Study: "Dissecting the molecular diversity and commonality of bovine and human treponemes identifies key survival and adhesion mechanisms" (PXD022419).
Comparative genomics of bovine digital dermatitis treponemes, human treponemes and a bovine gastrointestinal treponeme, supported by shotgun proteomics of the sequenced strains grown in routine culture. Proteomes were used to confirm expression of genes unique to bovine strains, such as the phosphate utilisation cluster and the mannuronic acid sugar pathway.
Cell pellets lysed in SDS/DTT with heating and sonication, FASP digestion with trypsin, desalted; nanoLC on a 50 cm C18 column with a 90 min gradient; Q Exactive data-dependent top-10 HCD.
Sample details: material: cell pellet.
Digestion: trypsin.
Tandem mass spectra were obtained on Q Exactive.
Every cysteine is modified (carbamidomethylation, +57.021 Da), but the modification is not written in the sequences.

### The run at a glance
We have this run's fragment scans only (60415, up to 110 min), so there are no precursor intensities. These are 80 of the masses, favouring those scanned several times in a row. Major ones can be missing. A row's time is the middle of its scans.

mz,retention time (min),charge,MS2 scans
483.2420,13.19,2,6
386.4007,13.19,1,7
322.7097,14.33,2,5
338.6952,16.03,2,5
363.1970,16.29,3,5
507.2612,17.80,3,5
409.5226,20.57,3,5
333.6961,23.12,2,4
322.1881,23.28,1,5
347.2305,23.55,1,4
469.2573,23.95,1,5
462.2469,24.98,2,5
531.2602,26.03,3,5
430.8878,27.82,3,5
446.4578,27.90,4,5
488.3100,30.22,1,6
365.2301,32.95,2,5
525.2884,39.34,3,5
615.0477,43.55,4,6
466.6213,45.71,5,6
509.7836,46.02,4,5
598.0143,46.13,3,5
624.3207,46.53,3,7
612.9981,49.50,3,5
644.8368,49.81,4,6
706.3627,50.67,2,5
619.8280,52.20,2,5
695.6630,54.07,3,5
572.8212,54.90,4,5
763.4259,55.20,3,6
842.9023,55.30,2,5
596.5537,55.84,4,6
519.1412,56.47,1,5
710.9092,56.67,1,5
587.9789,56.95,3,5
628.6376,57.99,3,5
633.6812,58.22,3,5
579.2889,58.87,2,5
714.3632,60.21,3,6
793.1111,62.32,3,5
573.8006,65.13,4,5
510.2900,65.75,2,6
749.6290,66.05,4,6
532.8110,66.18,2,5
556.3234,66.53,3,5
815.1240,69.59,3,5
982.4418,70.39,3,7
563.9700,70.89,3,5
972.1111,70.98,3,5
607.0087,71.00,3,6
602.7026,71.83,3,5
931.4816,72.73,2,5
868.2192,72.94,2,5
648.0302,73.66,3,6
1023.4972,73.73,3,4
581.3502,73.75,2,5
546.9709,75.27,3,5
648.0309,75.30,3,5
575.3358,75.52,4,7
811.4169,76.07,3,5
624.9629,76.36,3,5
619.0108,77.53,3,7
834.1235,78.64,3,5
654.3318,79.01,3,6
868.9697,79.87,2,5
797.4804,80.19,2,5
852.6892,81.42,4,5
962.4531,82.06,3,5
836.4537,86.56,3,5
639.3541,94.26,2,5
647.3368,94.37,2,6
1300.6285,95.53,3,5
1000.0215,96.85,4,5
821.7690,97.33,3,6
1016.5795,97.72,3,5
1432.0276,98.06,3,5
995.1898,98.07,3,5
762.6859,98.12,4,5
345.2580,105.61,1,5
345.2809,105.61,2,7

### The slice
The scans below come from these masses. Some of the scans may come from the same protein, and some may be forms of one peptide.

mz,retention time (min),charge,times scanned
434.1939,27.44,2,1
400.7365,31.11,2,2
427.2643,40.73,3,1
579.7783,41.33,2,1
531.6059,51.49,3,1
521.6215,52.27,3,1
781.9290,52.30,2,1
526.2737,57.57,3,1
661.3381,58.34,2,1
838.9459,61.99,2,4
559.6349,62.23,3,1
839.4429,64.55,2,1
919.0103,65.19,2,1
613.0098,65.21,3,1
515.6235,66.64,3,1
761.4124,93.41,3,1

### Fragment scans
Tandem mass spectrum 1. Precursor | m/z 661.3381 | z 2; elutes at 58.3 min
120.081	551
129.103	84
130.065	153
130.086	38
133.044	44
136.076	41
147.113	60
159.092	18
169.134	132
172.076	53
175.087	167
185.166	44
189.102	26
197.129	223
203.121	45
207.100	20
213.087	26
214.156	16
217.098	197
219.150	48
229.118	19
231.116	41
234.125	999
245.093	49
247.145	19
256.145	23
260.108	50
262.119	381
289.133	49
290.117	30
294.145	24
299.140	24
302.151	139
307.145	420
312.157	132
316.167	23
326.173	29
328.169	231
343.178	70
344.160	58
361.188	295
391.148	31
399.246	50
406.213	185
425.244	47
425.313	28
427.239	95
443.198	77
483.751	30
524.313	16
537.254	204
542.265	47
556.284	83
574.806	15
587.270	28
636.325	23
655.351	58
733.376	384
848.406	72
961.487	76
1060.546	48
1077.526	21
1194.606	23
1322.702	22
Fragment matches:
y1 +K 147.11
y2 +C 307.15
y3 +V 406.21
y4 +M 537.25
y5 +V 636.33
y6 +P 733.38
y7 +D 848.41
y8 +L 961.49
y9 +V 1060.55
b2 +NF 262.12
b3 +V 361.19
y1-H2O 129.10
y1-NH3 130.09
y2-H2O 289.13
y2-NH3 290.12
b2-NH3 245.09
b3-H2O 343.18
b3-NH3 344.16
a2 234.13
int. PV-CO 169.13
int. PV 197.13
int. VM-CO 203.12
int. DP 213.09
int. FV-CO 219.15
int. LD 229.12
int. VM 231.12
int. FV 247.15
int. VC 260.11
int. DPV 312.16
int. LDP 326.17
int. PVM 328.17
int. MVC 391.15
int. VLDP 425.24
int. PVMV 427.24
int. DPVM 443.20
int. PVMVC 587.27
immonium F 120.08
immonium C(cam) 133.04
Plausible peptides:
1. NFVLDPVMVCK (0.99)

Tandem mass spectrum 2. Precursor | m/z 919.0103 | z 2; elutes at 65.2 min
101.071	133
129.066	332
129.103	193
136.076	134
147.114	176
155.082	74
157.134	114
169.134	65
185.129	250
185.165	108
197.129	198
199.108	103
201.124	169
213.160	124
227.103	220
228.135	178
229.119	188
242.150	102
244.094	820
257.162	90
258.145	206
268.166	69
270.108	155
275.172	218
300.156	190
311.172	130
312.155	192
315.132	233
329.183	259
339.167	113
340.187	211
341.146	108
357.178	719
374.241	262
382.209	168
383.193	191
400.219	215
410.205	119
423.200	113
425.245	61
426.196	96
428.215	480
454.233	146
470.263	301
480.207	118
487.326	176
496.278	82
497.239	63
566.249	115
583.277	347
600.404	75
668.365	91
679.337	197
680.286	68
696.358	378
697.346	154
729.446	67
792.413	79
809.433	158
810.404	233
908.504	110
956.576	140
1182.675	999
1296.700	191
Fragment matches:
y1 +K 147.11
y2 +Q 275.17
y3 +V 374.24
y4 +I 487.33
y5 +L 600.40
y6 +E 729.45
y8 +LN 956.58
y10 +PE 1182.68
b2 +GA 129.07
b3 +D 244.09
b4 +L 357.18
b5 +A 428.22
y1-H2O 129.10
y2-H2O 257.16
y2-NH3 258.15
b4-H2O 339.17
b5-H2O 410.21
a2 101.07
a4 329.18
a5 400.22
int. LA-CO 157.13
int. LA 185.13
int. IV-CO 185.17
int. PE-CO 199.11
int. DL-CO 201.12
int. IV 213.16
int. PE 227.10
int. LN 228.14
int. DL 229.12
int. ADL 300.16
int. PEL 340.19
int. NPE 341.15
int. LNPE 454.23
int. LNEL 470.26
int. PELNE 583.28
int. PELNEL 696.36
Plausible peptides:
1. GADLALNPELNELIVQK (0.99)

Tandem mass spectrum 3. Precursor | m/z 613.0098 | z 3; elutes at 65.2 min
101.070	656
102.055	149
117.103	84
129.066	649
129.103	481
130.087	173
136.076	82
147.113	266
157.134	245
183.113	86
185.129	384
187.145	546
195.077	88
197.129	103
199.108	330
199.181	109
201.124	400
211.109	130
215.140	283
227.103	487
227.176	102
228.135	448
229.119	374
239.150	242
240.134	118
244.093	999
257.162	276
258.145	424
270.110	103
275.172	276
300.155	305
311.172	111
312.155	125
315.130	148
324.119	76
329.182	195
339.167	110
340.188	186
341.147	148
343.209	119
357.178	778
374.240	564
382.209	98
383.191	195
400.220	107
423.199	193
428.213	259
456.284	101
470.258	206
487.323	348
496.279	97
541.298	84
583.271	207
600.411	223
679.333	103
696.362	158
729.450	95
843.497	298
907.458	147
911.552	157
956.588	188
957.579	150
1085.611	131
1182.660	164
Same neutral mass as scan 2, in a different charge state and at about the same time. Shared peaks include scan 2's y1, y2, y3, y4, y5, y6, y8 and y10.
Fragment matches:
y1 +K 147.11
y2 +Q 275.17
y3 +V 374.24
y4 +I 487.32
y5 +L 600.41
y6 +E 729.45
y7 +N 843.50
y8 +L 956.59
y9 +E 1085.61
y10 +P 1182.66
b2 +GA 129.07
b3 +D 244.09
b4 +L 357.18
b5 +A 428.21
b6 +L 541.30
y1-H2O 129.10
y1-NH3 130.09
y2-H2O 257.16
y2-NH3 258.15
b4-H2O 339.17
a2 101.07
a4 329.18
a5 400.22
int. LA-CO 157.13
int. LA 185.13
int. PE-CO 199.11
int. LI-CO 199.18
int. DL-CO 201.12
int. PE 227.10
int. LI 227.18
int. LN 228.14
int. DL 229.12
int. ADL 300.16
int. PEL 340.19
int. NPE 341.15
int. LNEL 470.26
int. PELNE 583.27
int. PELNEL 696.36
immonium E 102.06
Plausible peptides:
1. GADLALNPELNELIVQK (0.99)

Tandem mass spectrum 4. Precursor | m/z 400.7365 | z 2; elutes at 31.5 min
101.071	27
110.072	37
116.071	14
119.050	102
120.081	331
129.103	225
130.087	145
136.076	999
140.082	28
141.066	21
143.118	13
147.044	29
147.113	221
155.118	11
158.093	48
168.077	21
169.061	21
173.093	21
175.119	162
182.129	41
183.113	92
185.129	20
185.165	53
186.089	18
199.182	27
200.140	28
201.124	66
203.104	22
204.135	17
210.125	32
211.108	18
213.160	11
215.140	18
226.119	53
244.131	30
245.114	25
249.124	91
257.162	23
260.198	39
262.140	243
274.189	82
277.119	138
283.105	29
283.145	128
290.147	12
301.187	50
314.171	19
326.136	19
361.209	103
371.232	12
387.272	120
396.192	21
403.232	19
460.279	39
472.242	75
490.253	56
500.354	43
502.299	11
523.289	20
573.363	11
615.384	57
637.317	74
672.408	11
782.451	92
Fragment matches:
y1 +R 175.12
y2 +V 274.19
y3 +L 387.27
y4 +L 500.35
y5 +D 615.38
y6 +G 672.41
b2 +QG 186.09
y2-NH3 257.16
b2-H2O 168.08
b2-NH3 169.06
b3-H2O 283.11
b4-H2O 396.19
a1 101.07
a2 158.09
Plausible peptides:
1. QGDLLVR (0.90)

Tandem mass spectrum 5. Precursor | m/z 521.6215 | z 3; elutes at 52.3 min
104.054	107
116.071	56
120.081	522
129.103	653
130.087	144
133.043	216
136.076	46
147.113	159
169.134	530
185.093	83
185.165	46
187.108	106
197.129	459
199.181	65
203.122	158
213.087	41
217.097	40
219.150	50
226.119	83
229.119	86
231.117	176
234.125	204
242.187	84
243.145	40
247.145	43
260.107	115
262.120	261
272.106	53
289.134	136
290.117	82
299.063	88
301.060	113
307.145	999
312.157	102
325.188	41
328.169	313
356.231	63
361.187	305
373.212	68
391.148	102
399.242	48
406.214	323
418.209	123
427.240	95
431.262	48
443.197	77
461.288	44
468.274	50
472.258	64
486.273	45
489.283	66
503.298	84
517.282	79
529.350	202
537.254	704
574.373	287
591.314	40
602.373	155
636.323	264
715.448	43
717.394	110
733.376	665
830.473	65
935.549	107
Relative to scan 1, the neutral mass is about 241.18 Da heavier. The peaks in common include that scan's y1, y2, y3, y4, y5 and y6. Shifted by that mass: that scan's b2 to 503.30 (b4 here), b3 to 602.37 (b5 here).
Fragment matches:
y1 +K 147.11
y2 +C 307.15
y3 +V 406.21
y4 +M 537.25
y5 +V 636.32
y6 +P 733.38
b2 +IK 242.19
b3 +N 356.23
b4 +F 503.30
b5 +V 602.37
b6 +L 715.45
b7 +D 830.47
y1-H2O 129.10
y1-NH3 130.09
y2-H2O 289.13
y2-NH3 290.12
b4-NH3 486.27
b4-H2O 2+ 243.15
a5 574.37
int. PV-CO 169.13
int. DP-CO 185.09
int. PV 197.13
int. VM-CO 203.12
int. DP 213.09
int. FV-CO 219.15
int. LD 229.12
int. VM 231.12
int. NF-CO 234.13
int. FV 247.15
int. VC 260.11
int. NF 262.12
int. DPV 312.16
int. PVM 328.17
int. NFV 361.19
int. MVC 391.15
int. PVMV 427.24
int. DPVM 443.20
int. KNFV 489.28
immonium M 104.05
immonium F 120.08
immonium C(cam) 133.04
Plausible peptides:
1. IKNFVLDPVMVCK (0.99)

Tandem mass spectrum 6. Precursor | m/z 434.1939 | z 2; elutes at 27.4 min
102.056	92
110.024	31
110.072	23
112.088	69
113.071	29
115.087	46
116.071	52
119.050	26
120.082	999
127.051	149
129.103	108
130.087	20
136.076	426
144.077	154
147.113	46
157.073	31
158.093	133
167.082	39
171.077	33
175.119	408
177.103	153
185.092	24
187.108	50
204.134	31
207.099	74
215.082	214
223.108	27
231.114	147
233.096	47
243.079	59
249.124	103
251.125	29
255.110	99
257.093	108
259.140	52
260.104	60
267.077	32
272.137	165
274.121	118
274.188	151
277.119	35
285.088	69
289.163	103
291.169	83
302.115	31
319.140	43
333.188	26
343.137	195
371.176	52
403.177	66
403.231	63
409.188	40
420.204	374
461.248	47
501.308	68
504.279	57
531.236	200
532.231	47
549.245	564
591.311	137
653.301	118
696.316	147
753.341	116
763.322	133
Fragment matches:
y1 +R 175.12
y2 +N 289.16
y3 +M 420.20
y4 +E 549.25
y5 +F 696.32
y6 +G 753.34
b3 +NGF 319.14
y1-NH3 158.09
y2-NH3 272.14
y3-NH3 403.18
y4-H2O 531.24
b3-NH3 302.12
a2 144.08
int. FE-CO 249.12
int. FE 277.12
immonium E 102.06
immonium R-NH3 112.09
immonium F 120.08
Plausible peptides:
1. NGFEMNR (0.99)

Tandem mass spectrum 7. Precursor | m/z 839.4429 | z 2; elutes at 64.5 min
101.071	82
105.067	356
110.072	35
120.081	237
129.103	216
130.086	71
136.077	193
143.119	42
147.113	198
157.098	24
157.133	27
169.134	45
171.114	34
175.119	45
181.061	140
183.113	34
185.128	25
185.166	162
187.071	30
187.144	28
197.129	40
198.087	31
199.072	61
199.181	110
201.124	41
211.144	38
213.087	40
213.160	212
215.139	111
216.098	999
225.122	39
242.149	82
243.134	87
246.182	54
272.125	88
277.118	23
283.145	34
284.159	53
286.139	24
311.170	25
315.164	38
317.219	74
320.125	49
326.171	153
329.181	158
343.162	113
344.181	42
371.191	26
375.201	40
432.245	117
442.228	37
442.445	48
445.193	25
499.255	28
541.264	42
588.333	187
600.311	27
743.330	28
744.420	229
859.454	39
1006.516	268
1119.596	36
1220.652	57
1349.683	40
Fragment matches:
y1 +K 147.11
y2 +V 246.18
y3 +A 317.22
y4 +D 432.25
y6 +GV 588.33
y8 +GV 744.42
y9 +N(+0.98) 859.45
y10 +F 1006.52
y11 +I 1119.60
y12 +T 1220.65
y13 +E 1349.68
b2 +SQ 216.10
b3 +L 329.18
y1-H2O 129.10
y1-NH3 130.09
b2-H2O 198.09
b2-NH3 199.07
b3-H2O 311.17
b5-H2O 541.26
int. AV-CO 143.12
int. GV 157.10
int. AV 171.11
int. DA 187.07
int. TI-CO 187.14
int. TI-H2O 197.13
int. TI 215.14
int. LE-H2O 225.12
int. QL 242.15
int. LE 243.13
int. N(+0.98)GV 272.13
int. VDA 286.14
int. FN(+0.98)G 320.13
int. LET-H2O 326.17
int. GVDA 343.16
int. LET 344.18
int. QLE 371.19
immonium Q 101.07
immonium F 120.08
Plausible peptides:
1. SQLETIFN(+0.98)GVGVDAVK (0.99)

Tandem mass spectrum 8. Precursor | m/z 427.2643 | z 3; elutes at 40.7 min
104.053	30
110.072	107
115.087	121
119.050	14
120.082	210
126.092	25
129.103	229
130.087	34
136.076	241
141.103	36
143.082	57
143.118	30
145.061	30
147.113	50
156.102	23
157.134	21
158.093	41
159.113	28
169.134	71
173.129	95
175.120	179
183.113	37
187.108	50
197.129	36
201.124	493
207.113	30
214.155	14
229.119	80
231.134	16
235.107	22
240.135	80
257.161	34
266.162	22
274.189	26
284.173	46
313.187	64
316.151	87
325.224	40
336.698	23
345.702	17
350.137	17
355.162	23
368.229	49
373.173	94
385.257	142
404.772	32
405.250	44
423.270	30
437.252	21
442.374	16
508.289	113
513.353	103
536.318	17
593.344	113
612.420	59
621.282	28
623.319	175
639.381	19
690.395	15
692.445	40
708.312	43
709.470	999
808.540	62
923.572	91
Fragment matches:
y1 +R 175.12
y3 +PL 385.26
y4 +K 513.35
y5 +V 612.42
y6 +P 709.47
y7 +V 808.54
y7 2+ 404.77
y8 +D 923.57
y1-NH3 158.09
y3-NH3 368.23
y6-NH3 692.45
a2 129.10
int. SLD 316.15
int. PVK 325.22
int. GSLD 373.17
Plausible peptides:
1. VGSLDVPVKPLR (0.98)

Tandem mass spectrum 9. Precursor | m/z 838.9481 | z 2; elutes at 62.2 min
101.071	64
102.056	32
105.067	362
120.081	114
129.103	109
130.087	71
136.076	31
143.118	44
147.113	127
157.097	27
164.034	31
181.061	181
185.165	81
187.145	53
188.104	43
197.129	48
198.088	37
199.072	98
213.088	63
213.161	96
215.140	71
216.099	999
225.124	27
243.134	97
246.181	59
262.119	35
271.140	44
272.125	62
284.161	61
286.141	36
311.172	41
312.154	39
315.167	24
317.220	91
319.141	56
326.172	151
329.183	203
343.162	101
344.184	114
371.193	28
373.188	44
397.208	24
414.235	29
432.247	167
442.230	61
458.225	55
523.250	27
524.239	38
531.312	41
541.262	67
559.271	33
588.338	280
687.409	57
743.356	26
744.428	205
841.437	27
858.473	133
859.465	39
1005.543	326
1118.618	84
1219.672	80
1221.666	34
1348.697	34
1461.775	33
Compared with scan 7, this peptide measures about 0.99 Da lighter. Recurring here: that scan's b2, b3, y1, y2, y3, y4, y6 and y8. Shifted by that mass: scan 7's y9 to 858.47, y10 to 1005.54, y11 to 1118.62, y12 to 1219.67, y13 to 1348.70.
Fragment matches:
y1 +K 147.11
y2 +V 246.18
y3 +A 317.22
y4 +D 432.25
y5 +V 531.31
y6 +G 588.34
y7 +V 687.41
y8 +G 744.43
y9 +N 858.47
y10 +F 1005.54
y11 +I 1118.62
y12 +T 1219.67
y13 +E 1348.70
b2 +SQ 216.10
b3 +L 329.18
b4 +E 458.23
b5 +T 559.27
y1-H2O 129.10
y1-NH3 130.09
y4-H2O 414.24
y9-NH3 841.44
b2-H2O 198.09
b2-NH3 199.07
b3-H2O 311.17
b3-NH3 312.15
b5-H2O 541.26
a2 188.10
int. GV 157.10
int. TI-CO 187.15
int. TI-H2O 197.13
int. TI 215.14
int. LE-H2O 225.12
int. LE 243.13
int. FN 262.12
int. NGV 271.14
int. GVD 272.13
int. VDA 286.14
int. FNG 319.14
int. LET-H2O 326.17
int. GVDA 343.16
int. LET 344.18
int. QLE 371.19
immonium Q 101.07
immonium E 102.06
immonium F 120.08
Plausible peptides:
1. SQLETIFNGVGVDAVK (0.99)

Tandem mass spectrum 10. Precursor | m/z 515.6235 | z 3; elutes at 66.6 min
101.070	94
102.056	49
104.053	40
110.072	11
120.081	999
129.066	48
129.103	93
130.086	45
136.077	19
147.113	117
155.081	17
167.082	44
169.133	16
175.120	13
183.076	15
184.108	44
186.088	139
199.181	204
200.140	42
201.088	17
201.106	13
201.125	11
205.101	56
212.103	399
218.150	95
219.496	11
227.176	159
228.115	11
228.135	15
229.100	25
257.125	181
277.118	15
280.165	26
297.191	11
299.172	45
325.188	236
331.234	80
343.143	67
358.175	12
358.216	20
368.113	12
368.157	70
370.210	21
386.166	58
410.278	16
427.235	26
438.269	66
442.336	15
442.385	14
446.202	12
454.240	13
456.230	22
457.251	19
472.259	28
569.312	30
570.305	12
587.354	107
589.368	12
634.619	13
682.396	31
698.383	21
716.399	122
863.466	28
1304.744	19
Fragment matches:
y1 +K 147.11
y2 +A 218.15
y3 +I 331.23
y6 +AGQ 587.35
y7 +E 716.40
y8 +F 863.47
b2 +II 227.18
b3 +M 358.22
b5 +PN 569.31
b6 +L 682.40
y1-H2O 129.10
y1-NH3 130.09
y2-H2O 200.14
y2-NH3 201.13
y7-H2O 698.38
a2 199.18
int. AG 129.07
int. EA-H2O 183.08
int. PN-CO 184.11
int. GQ 186.09
int. EA 201.09
int. MP-CO 201.11
int. PN 212.10
int. NL 228.14
int. MP 229.10
int. AGQ 257.13
int. FE 277.12
int. GQI 299.17
int. PNL 325.19
int. MPN 343.14
int. AGQI 370.21
int. EAGQ 386.17
int. IMPN 456.23
int. PNLF 472.26
immonium Q 101.07
immonium E 102.06
immonium M 104.05
immonium F 120.08
Plausible peptides:
1. IIMPNLFEAGQIAK (0.99)

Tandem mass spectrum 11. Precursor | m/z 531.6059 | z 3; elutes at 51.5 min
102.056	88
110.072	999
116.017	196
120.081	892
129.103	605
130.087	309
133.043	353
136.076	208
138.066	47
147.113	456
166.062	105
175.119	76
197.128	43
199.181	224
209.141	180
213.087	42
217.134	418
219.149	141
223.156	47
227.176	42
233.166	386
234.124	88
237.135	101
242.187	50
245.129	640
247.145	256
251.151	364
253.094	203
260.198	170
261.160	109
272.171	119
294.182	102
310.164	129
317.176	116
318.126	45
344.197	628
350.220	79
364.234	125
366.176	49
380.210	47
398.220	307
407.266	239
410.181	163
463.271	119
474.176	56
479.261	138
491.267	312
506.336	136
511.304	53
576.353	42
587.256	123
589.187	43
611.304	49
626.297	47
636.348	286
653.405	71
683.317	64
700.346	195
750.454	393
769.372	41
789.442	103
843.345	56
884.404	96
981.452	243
Fragment matches:
y1 +K 147.11
y2 +I 260.20
y3 +F 407.27
y4 +V 506.34
y5 +F 653.41
y6 +P 750.45
b2 +II 227.18
b3 +H 364.23
b4 +D 479.26
b5 +M(+15.99) 626.30
b6 +G 683.32
b7 +C 843.35
y1-H2O 129.10
y1-NH3 130.09
y2-H2O 242.19
a2 199.18
int. PFV 344.20
int. IHD 366.18
int. PFVF 491.27
immonium H 110.07
immonium F 120.08
immonium C(cam) 133.04
Plausible peptides:
1. IIHDM(+15.99)GCPFVFIK (0.99)

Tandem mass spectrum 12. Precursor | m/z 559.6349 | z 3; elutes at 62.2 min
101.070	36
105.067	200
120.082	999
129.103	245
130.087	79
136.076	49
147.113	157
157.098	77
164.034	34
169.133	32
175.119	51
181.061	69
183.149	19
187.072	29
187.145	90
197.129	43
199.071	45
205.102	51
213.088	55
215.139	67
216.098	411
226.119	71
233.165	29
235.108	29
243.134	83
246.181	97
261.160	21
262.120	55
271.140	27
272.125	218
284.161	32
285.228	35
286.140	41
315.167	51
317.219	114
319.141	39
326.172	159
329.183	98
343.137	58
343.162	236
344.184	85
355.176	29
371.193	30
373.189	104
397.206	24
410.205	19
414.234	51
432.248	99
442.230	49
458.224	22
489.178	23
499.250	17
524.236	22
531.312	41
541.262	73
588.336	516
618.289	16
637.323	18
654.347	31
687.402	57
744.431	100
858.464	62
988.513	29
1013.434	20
Same neutral mass as scan 9, in a different charge state and at about the same time. Recurring here: that scan's y2, y3, y4, y5, y6, y7, y8 and y9.
Fragment matches:
y1 +K 147.11
y2 +V 246.18
y3 +A 317.22
y4 +D 432.25
y5 +V 531.31
y6 +G 588.34
y7 +V 687.40
y8 +G 744.43
y9 +N 858.46
b2 +SQ 216.10
b3 +L 329.18
b4 +E 458.22
y1-H2O 129.10
y1-NH3 130.09
y4-H2O 414.23
y10-NH3 988.51
b2-NH3 199.07
b5-H2O 541.26
b6-H2O 654.35
int. GV 157.10
int. DA 187.07
int. TI-CO 187.15
int. TI-H2O 197.13
int. TI 215.14
int. IF-CO 233.17
int. LE 243.13
int. IF 261.16
int. FN 262.12
int. NGV 271.14
int. GVD 272.13
int. VDA 286.14
int. FNG 319.14
int. LET-H2O 326.17
int. GVDA 343.16
int. LET 344.18
int. QLE 371.19
immonium Q 101.07
immonium F 120.08
Plausible peptides:
1. SQLETIFNGVGVDAVK (0.99)

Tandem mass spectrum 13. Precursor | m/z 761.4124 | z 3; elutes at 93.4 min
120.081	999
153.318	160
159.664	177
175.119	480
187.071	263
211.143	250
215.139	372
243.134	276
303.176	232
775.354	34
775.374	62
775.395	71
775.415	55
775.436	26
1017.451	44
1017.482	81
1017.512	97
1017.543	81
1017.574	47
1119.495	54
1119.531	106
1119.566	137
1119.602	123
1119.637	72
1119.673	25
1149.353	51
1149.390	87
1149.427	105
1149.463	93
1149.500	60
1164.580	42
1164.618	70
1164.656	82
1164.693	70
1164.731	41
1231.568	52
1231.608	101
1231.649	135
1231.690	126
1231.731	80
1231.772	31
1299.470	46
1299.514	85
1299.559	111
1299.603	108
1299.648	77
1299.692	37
Fragment matches:
y1 +R 175.12
y2 +Q 303.18
y6 775.40
y8 +LE 1017.51
y10 +LT 1231.65
b2 +EL 243.13
b11 1164.66
a2 215.14
Plausible peptides:
1. ELIDAADPLILTLETELEQR (0.90)

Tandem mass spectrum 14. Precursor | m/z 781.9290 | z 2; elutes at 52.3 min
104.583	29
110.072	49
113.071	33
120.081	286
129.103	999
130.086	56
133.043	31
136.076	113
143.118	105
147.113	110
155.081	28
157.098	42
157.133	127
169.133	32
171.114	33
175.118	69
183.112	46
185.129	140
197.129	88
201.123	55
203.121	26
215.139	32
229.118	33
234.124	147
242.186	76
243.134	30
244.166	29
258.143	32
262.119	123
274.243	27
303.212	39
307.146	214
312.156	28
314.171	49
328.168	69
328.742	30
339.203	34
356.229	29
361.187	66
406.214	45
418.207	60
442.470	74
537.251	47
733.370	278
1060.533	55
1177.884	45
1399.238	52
Same neutral mass as scan 5, in a different charge state and at about the same time. Shared peaks include that scan's b2, b3, y1, y2, y3, y4 and y6.
Fragment matches:
y1 +K 147.11
y2 +C 307.15
y3 +V 406.21
y4 +M 537.25
y6 +PV 733.37
y9 +VLD 1060.53
b2 +IK 242.19
b3 +N 356.23
y1-H2O 129.10
y1-NH3 130.09
b3-NH3 339.20
int. DPV 312.16
int. PVM 328.17
int. NFV 361.19
immonium F 120.08
immonium C(cam) 133.04
Plausible peptides:
1. IKNFVLDPVMVCK (0.99)

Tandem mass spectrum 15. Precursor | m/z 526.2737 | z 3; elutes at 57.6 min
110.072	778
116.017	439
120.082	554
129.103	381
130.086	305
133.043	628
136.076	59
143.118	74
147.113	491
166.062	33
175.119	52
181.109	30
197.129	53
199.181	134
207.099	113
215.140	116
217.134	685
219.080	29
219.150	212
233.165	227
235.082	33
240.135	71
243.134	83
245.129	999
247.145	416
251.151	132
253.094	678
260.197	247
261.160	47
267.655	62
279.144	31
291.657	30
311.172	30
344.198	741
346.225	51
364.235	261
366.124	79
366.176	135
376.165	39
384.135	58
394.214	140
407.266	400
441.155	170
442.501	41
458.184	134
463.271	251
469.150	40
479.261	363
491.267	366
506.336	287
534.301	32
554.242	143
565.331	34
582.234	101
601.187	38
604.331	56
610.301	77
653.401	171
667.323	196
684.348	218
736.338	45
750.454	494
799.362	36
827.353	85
Compared with scan 11, this peptide measures about 16.00 Da lighter. Recurring here: scan 11's b3, b4, y1, y2, y3, y4, y5 and y6. Shifted by that mass: scan 11's b5 to 610.30, b6 to 667.32, b7 to 827.35.
Fragment matches:
y1 +K 147.11
y2 +I 260.20
y3 +F 407.27
y4 +V 506.34
y5 +F 653.40
y6 +P 750.45
b3 +IIH 364.24
b4 +D 479.26
b4 2+ 240.14
b5 +M 610.30
b6 +G 667.32
b7 +C 827.35
y1-H2O 129.10
y1-NH3 130.09
b3-H2O 346.23
a2 199.18
a7 799.36
int. PFV 344.20
int. IHD 366.18
int. HDM 384.14
int. FVF 394.21
int. HDMG 441.16
int. PFVF 491.27
immonium H 110.07
immonium F 120.08
immonium C(cam) 133.04
Plausible peptides:
1. IIHDMGCPFVFIK (0.99)

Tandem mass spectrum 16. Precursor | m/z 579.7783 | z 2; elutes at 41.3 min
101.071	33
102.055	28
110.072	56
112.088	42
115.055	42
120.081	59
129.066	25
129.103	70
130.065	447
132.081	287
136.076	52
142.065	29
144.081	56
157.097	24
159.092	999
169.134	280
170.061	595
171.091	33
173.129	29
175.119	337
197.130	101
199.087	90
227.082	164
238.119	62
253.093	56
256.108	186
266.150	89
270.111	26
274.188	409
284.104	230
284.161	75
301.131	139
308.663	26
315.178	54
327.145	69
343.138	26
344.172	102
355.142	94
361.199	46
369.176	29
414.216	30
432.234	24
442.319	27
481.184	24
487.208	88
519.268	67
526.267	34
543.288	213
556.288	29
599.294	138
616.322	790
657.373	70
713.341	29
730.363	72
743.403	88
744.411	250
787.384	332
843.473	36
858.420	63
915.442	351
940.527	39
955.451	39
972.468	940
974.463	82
Fragment matches:
y1 +R 175.12
y2 +W 361.20
y3 +A 432.23
y4 +S 519.27
y5 +P 616.32
y5 2+ 308.66
y6 +N 730.36
y7 +G 787.38
y8 +A 858.42
y9 +G 915.44
y10 +G 972.47
b3 +WGG 301.13
y2-NH3 344.17
y5-NH3 599.29
y6-NH3 713.34
y10-NH3 955.45
int. GA-CO 101.07
int. GA 129.07
immonium R-NH3 112.09
immonium W 159.09
Plausible peptides:
1. WGGAGNPSAWR (0.99)

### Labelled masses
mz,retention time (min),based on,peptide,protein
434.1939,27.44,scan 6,NGFEMNR,pdxK
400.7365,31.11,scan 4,QGDLLVR,FemAB family protein (A0A0B7GVV3)
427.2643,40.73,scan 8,VGSLDVPVKPLR,FemAB family protein (A0A0B7GVV3)
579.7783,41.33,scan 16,WGGAGNPSAWR,pdxK
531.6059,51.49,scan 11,IIHDM(+15.99)GCPFVFIK,pdxK
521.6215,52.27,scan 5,IKNFVLDPVMVCK,pdxK
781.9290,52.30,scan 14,IKNFVLDPVMVCK,pdxK
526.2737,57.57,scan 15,IIHDMGCPFVFIK,pdxK
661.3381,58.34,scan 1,NFVLDPVMVCK,pdxK
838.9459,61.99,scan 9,SQLETIFNGVGVDAVK,pdxK
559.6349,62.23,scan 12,SQLETIFNGVGVDAVK,pdxK
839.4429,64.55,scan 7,SQLETIFN(+0.98)GVGVDAVK,pdxK
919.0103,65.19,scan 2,GADLALNPELNELIVQK,pdxK
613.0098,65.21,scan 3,GADLALNPELNELIVQK,pdxK
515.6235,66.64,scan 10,IIMPNLFEAGQIAK,pdxK
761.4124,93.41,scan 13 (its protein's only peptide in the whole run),ELIDAADPLILTLETELEQR,Uncharacterized protein (A0A0B7GVK7) (rests on one peptide)

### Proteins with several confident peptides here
- Scans 1, 2, 3, 5, 6, 7, 9, 10, 11, 12, 14, 15 and 16: 8 peptides of pyridoxal kinase (pdxK, A0A0B7GWD6, Treponema phagedenis). These scans cover residues 62-77, 99-128, 135-148, 164-176 and 248-265 of its 269 residues.
- Scans 4 and 8: 2 peptides of FemAB family protein (FUT82_01010, A0A0B7GVV3, Treponema phagedenis). These scans cover residues 99-105 and 363-374 of its 402 residues.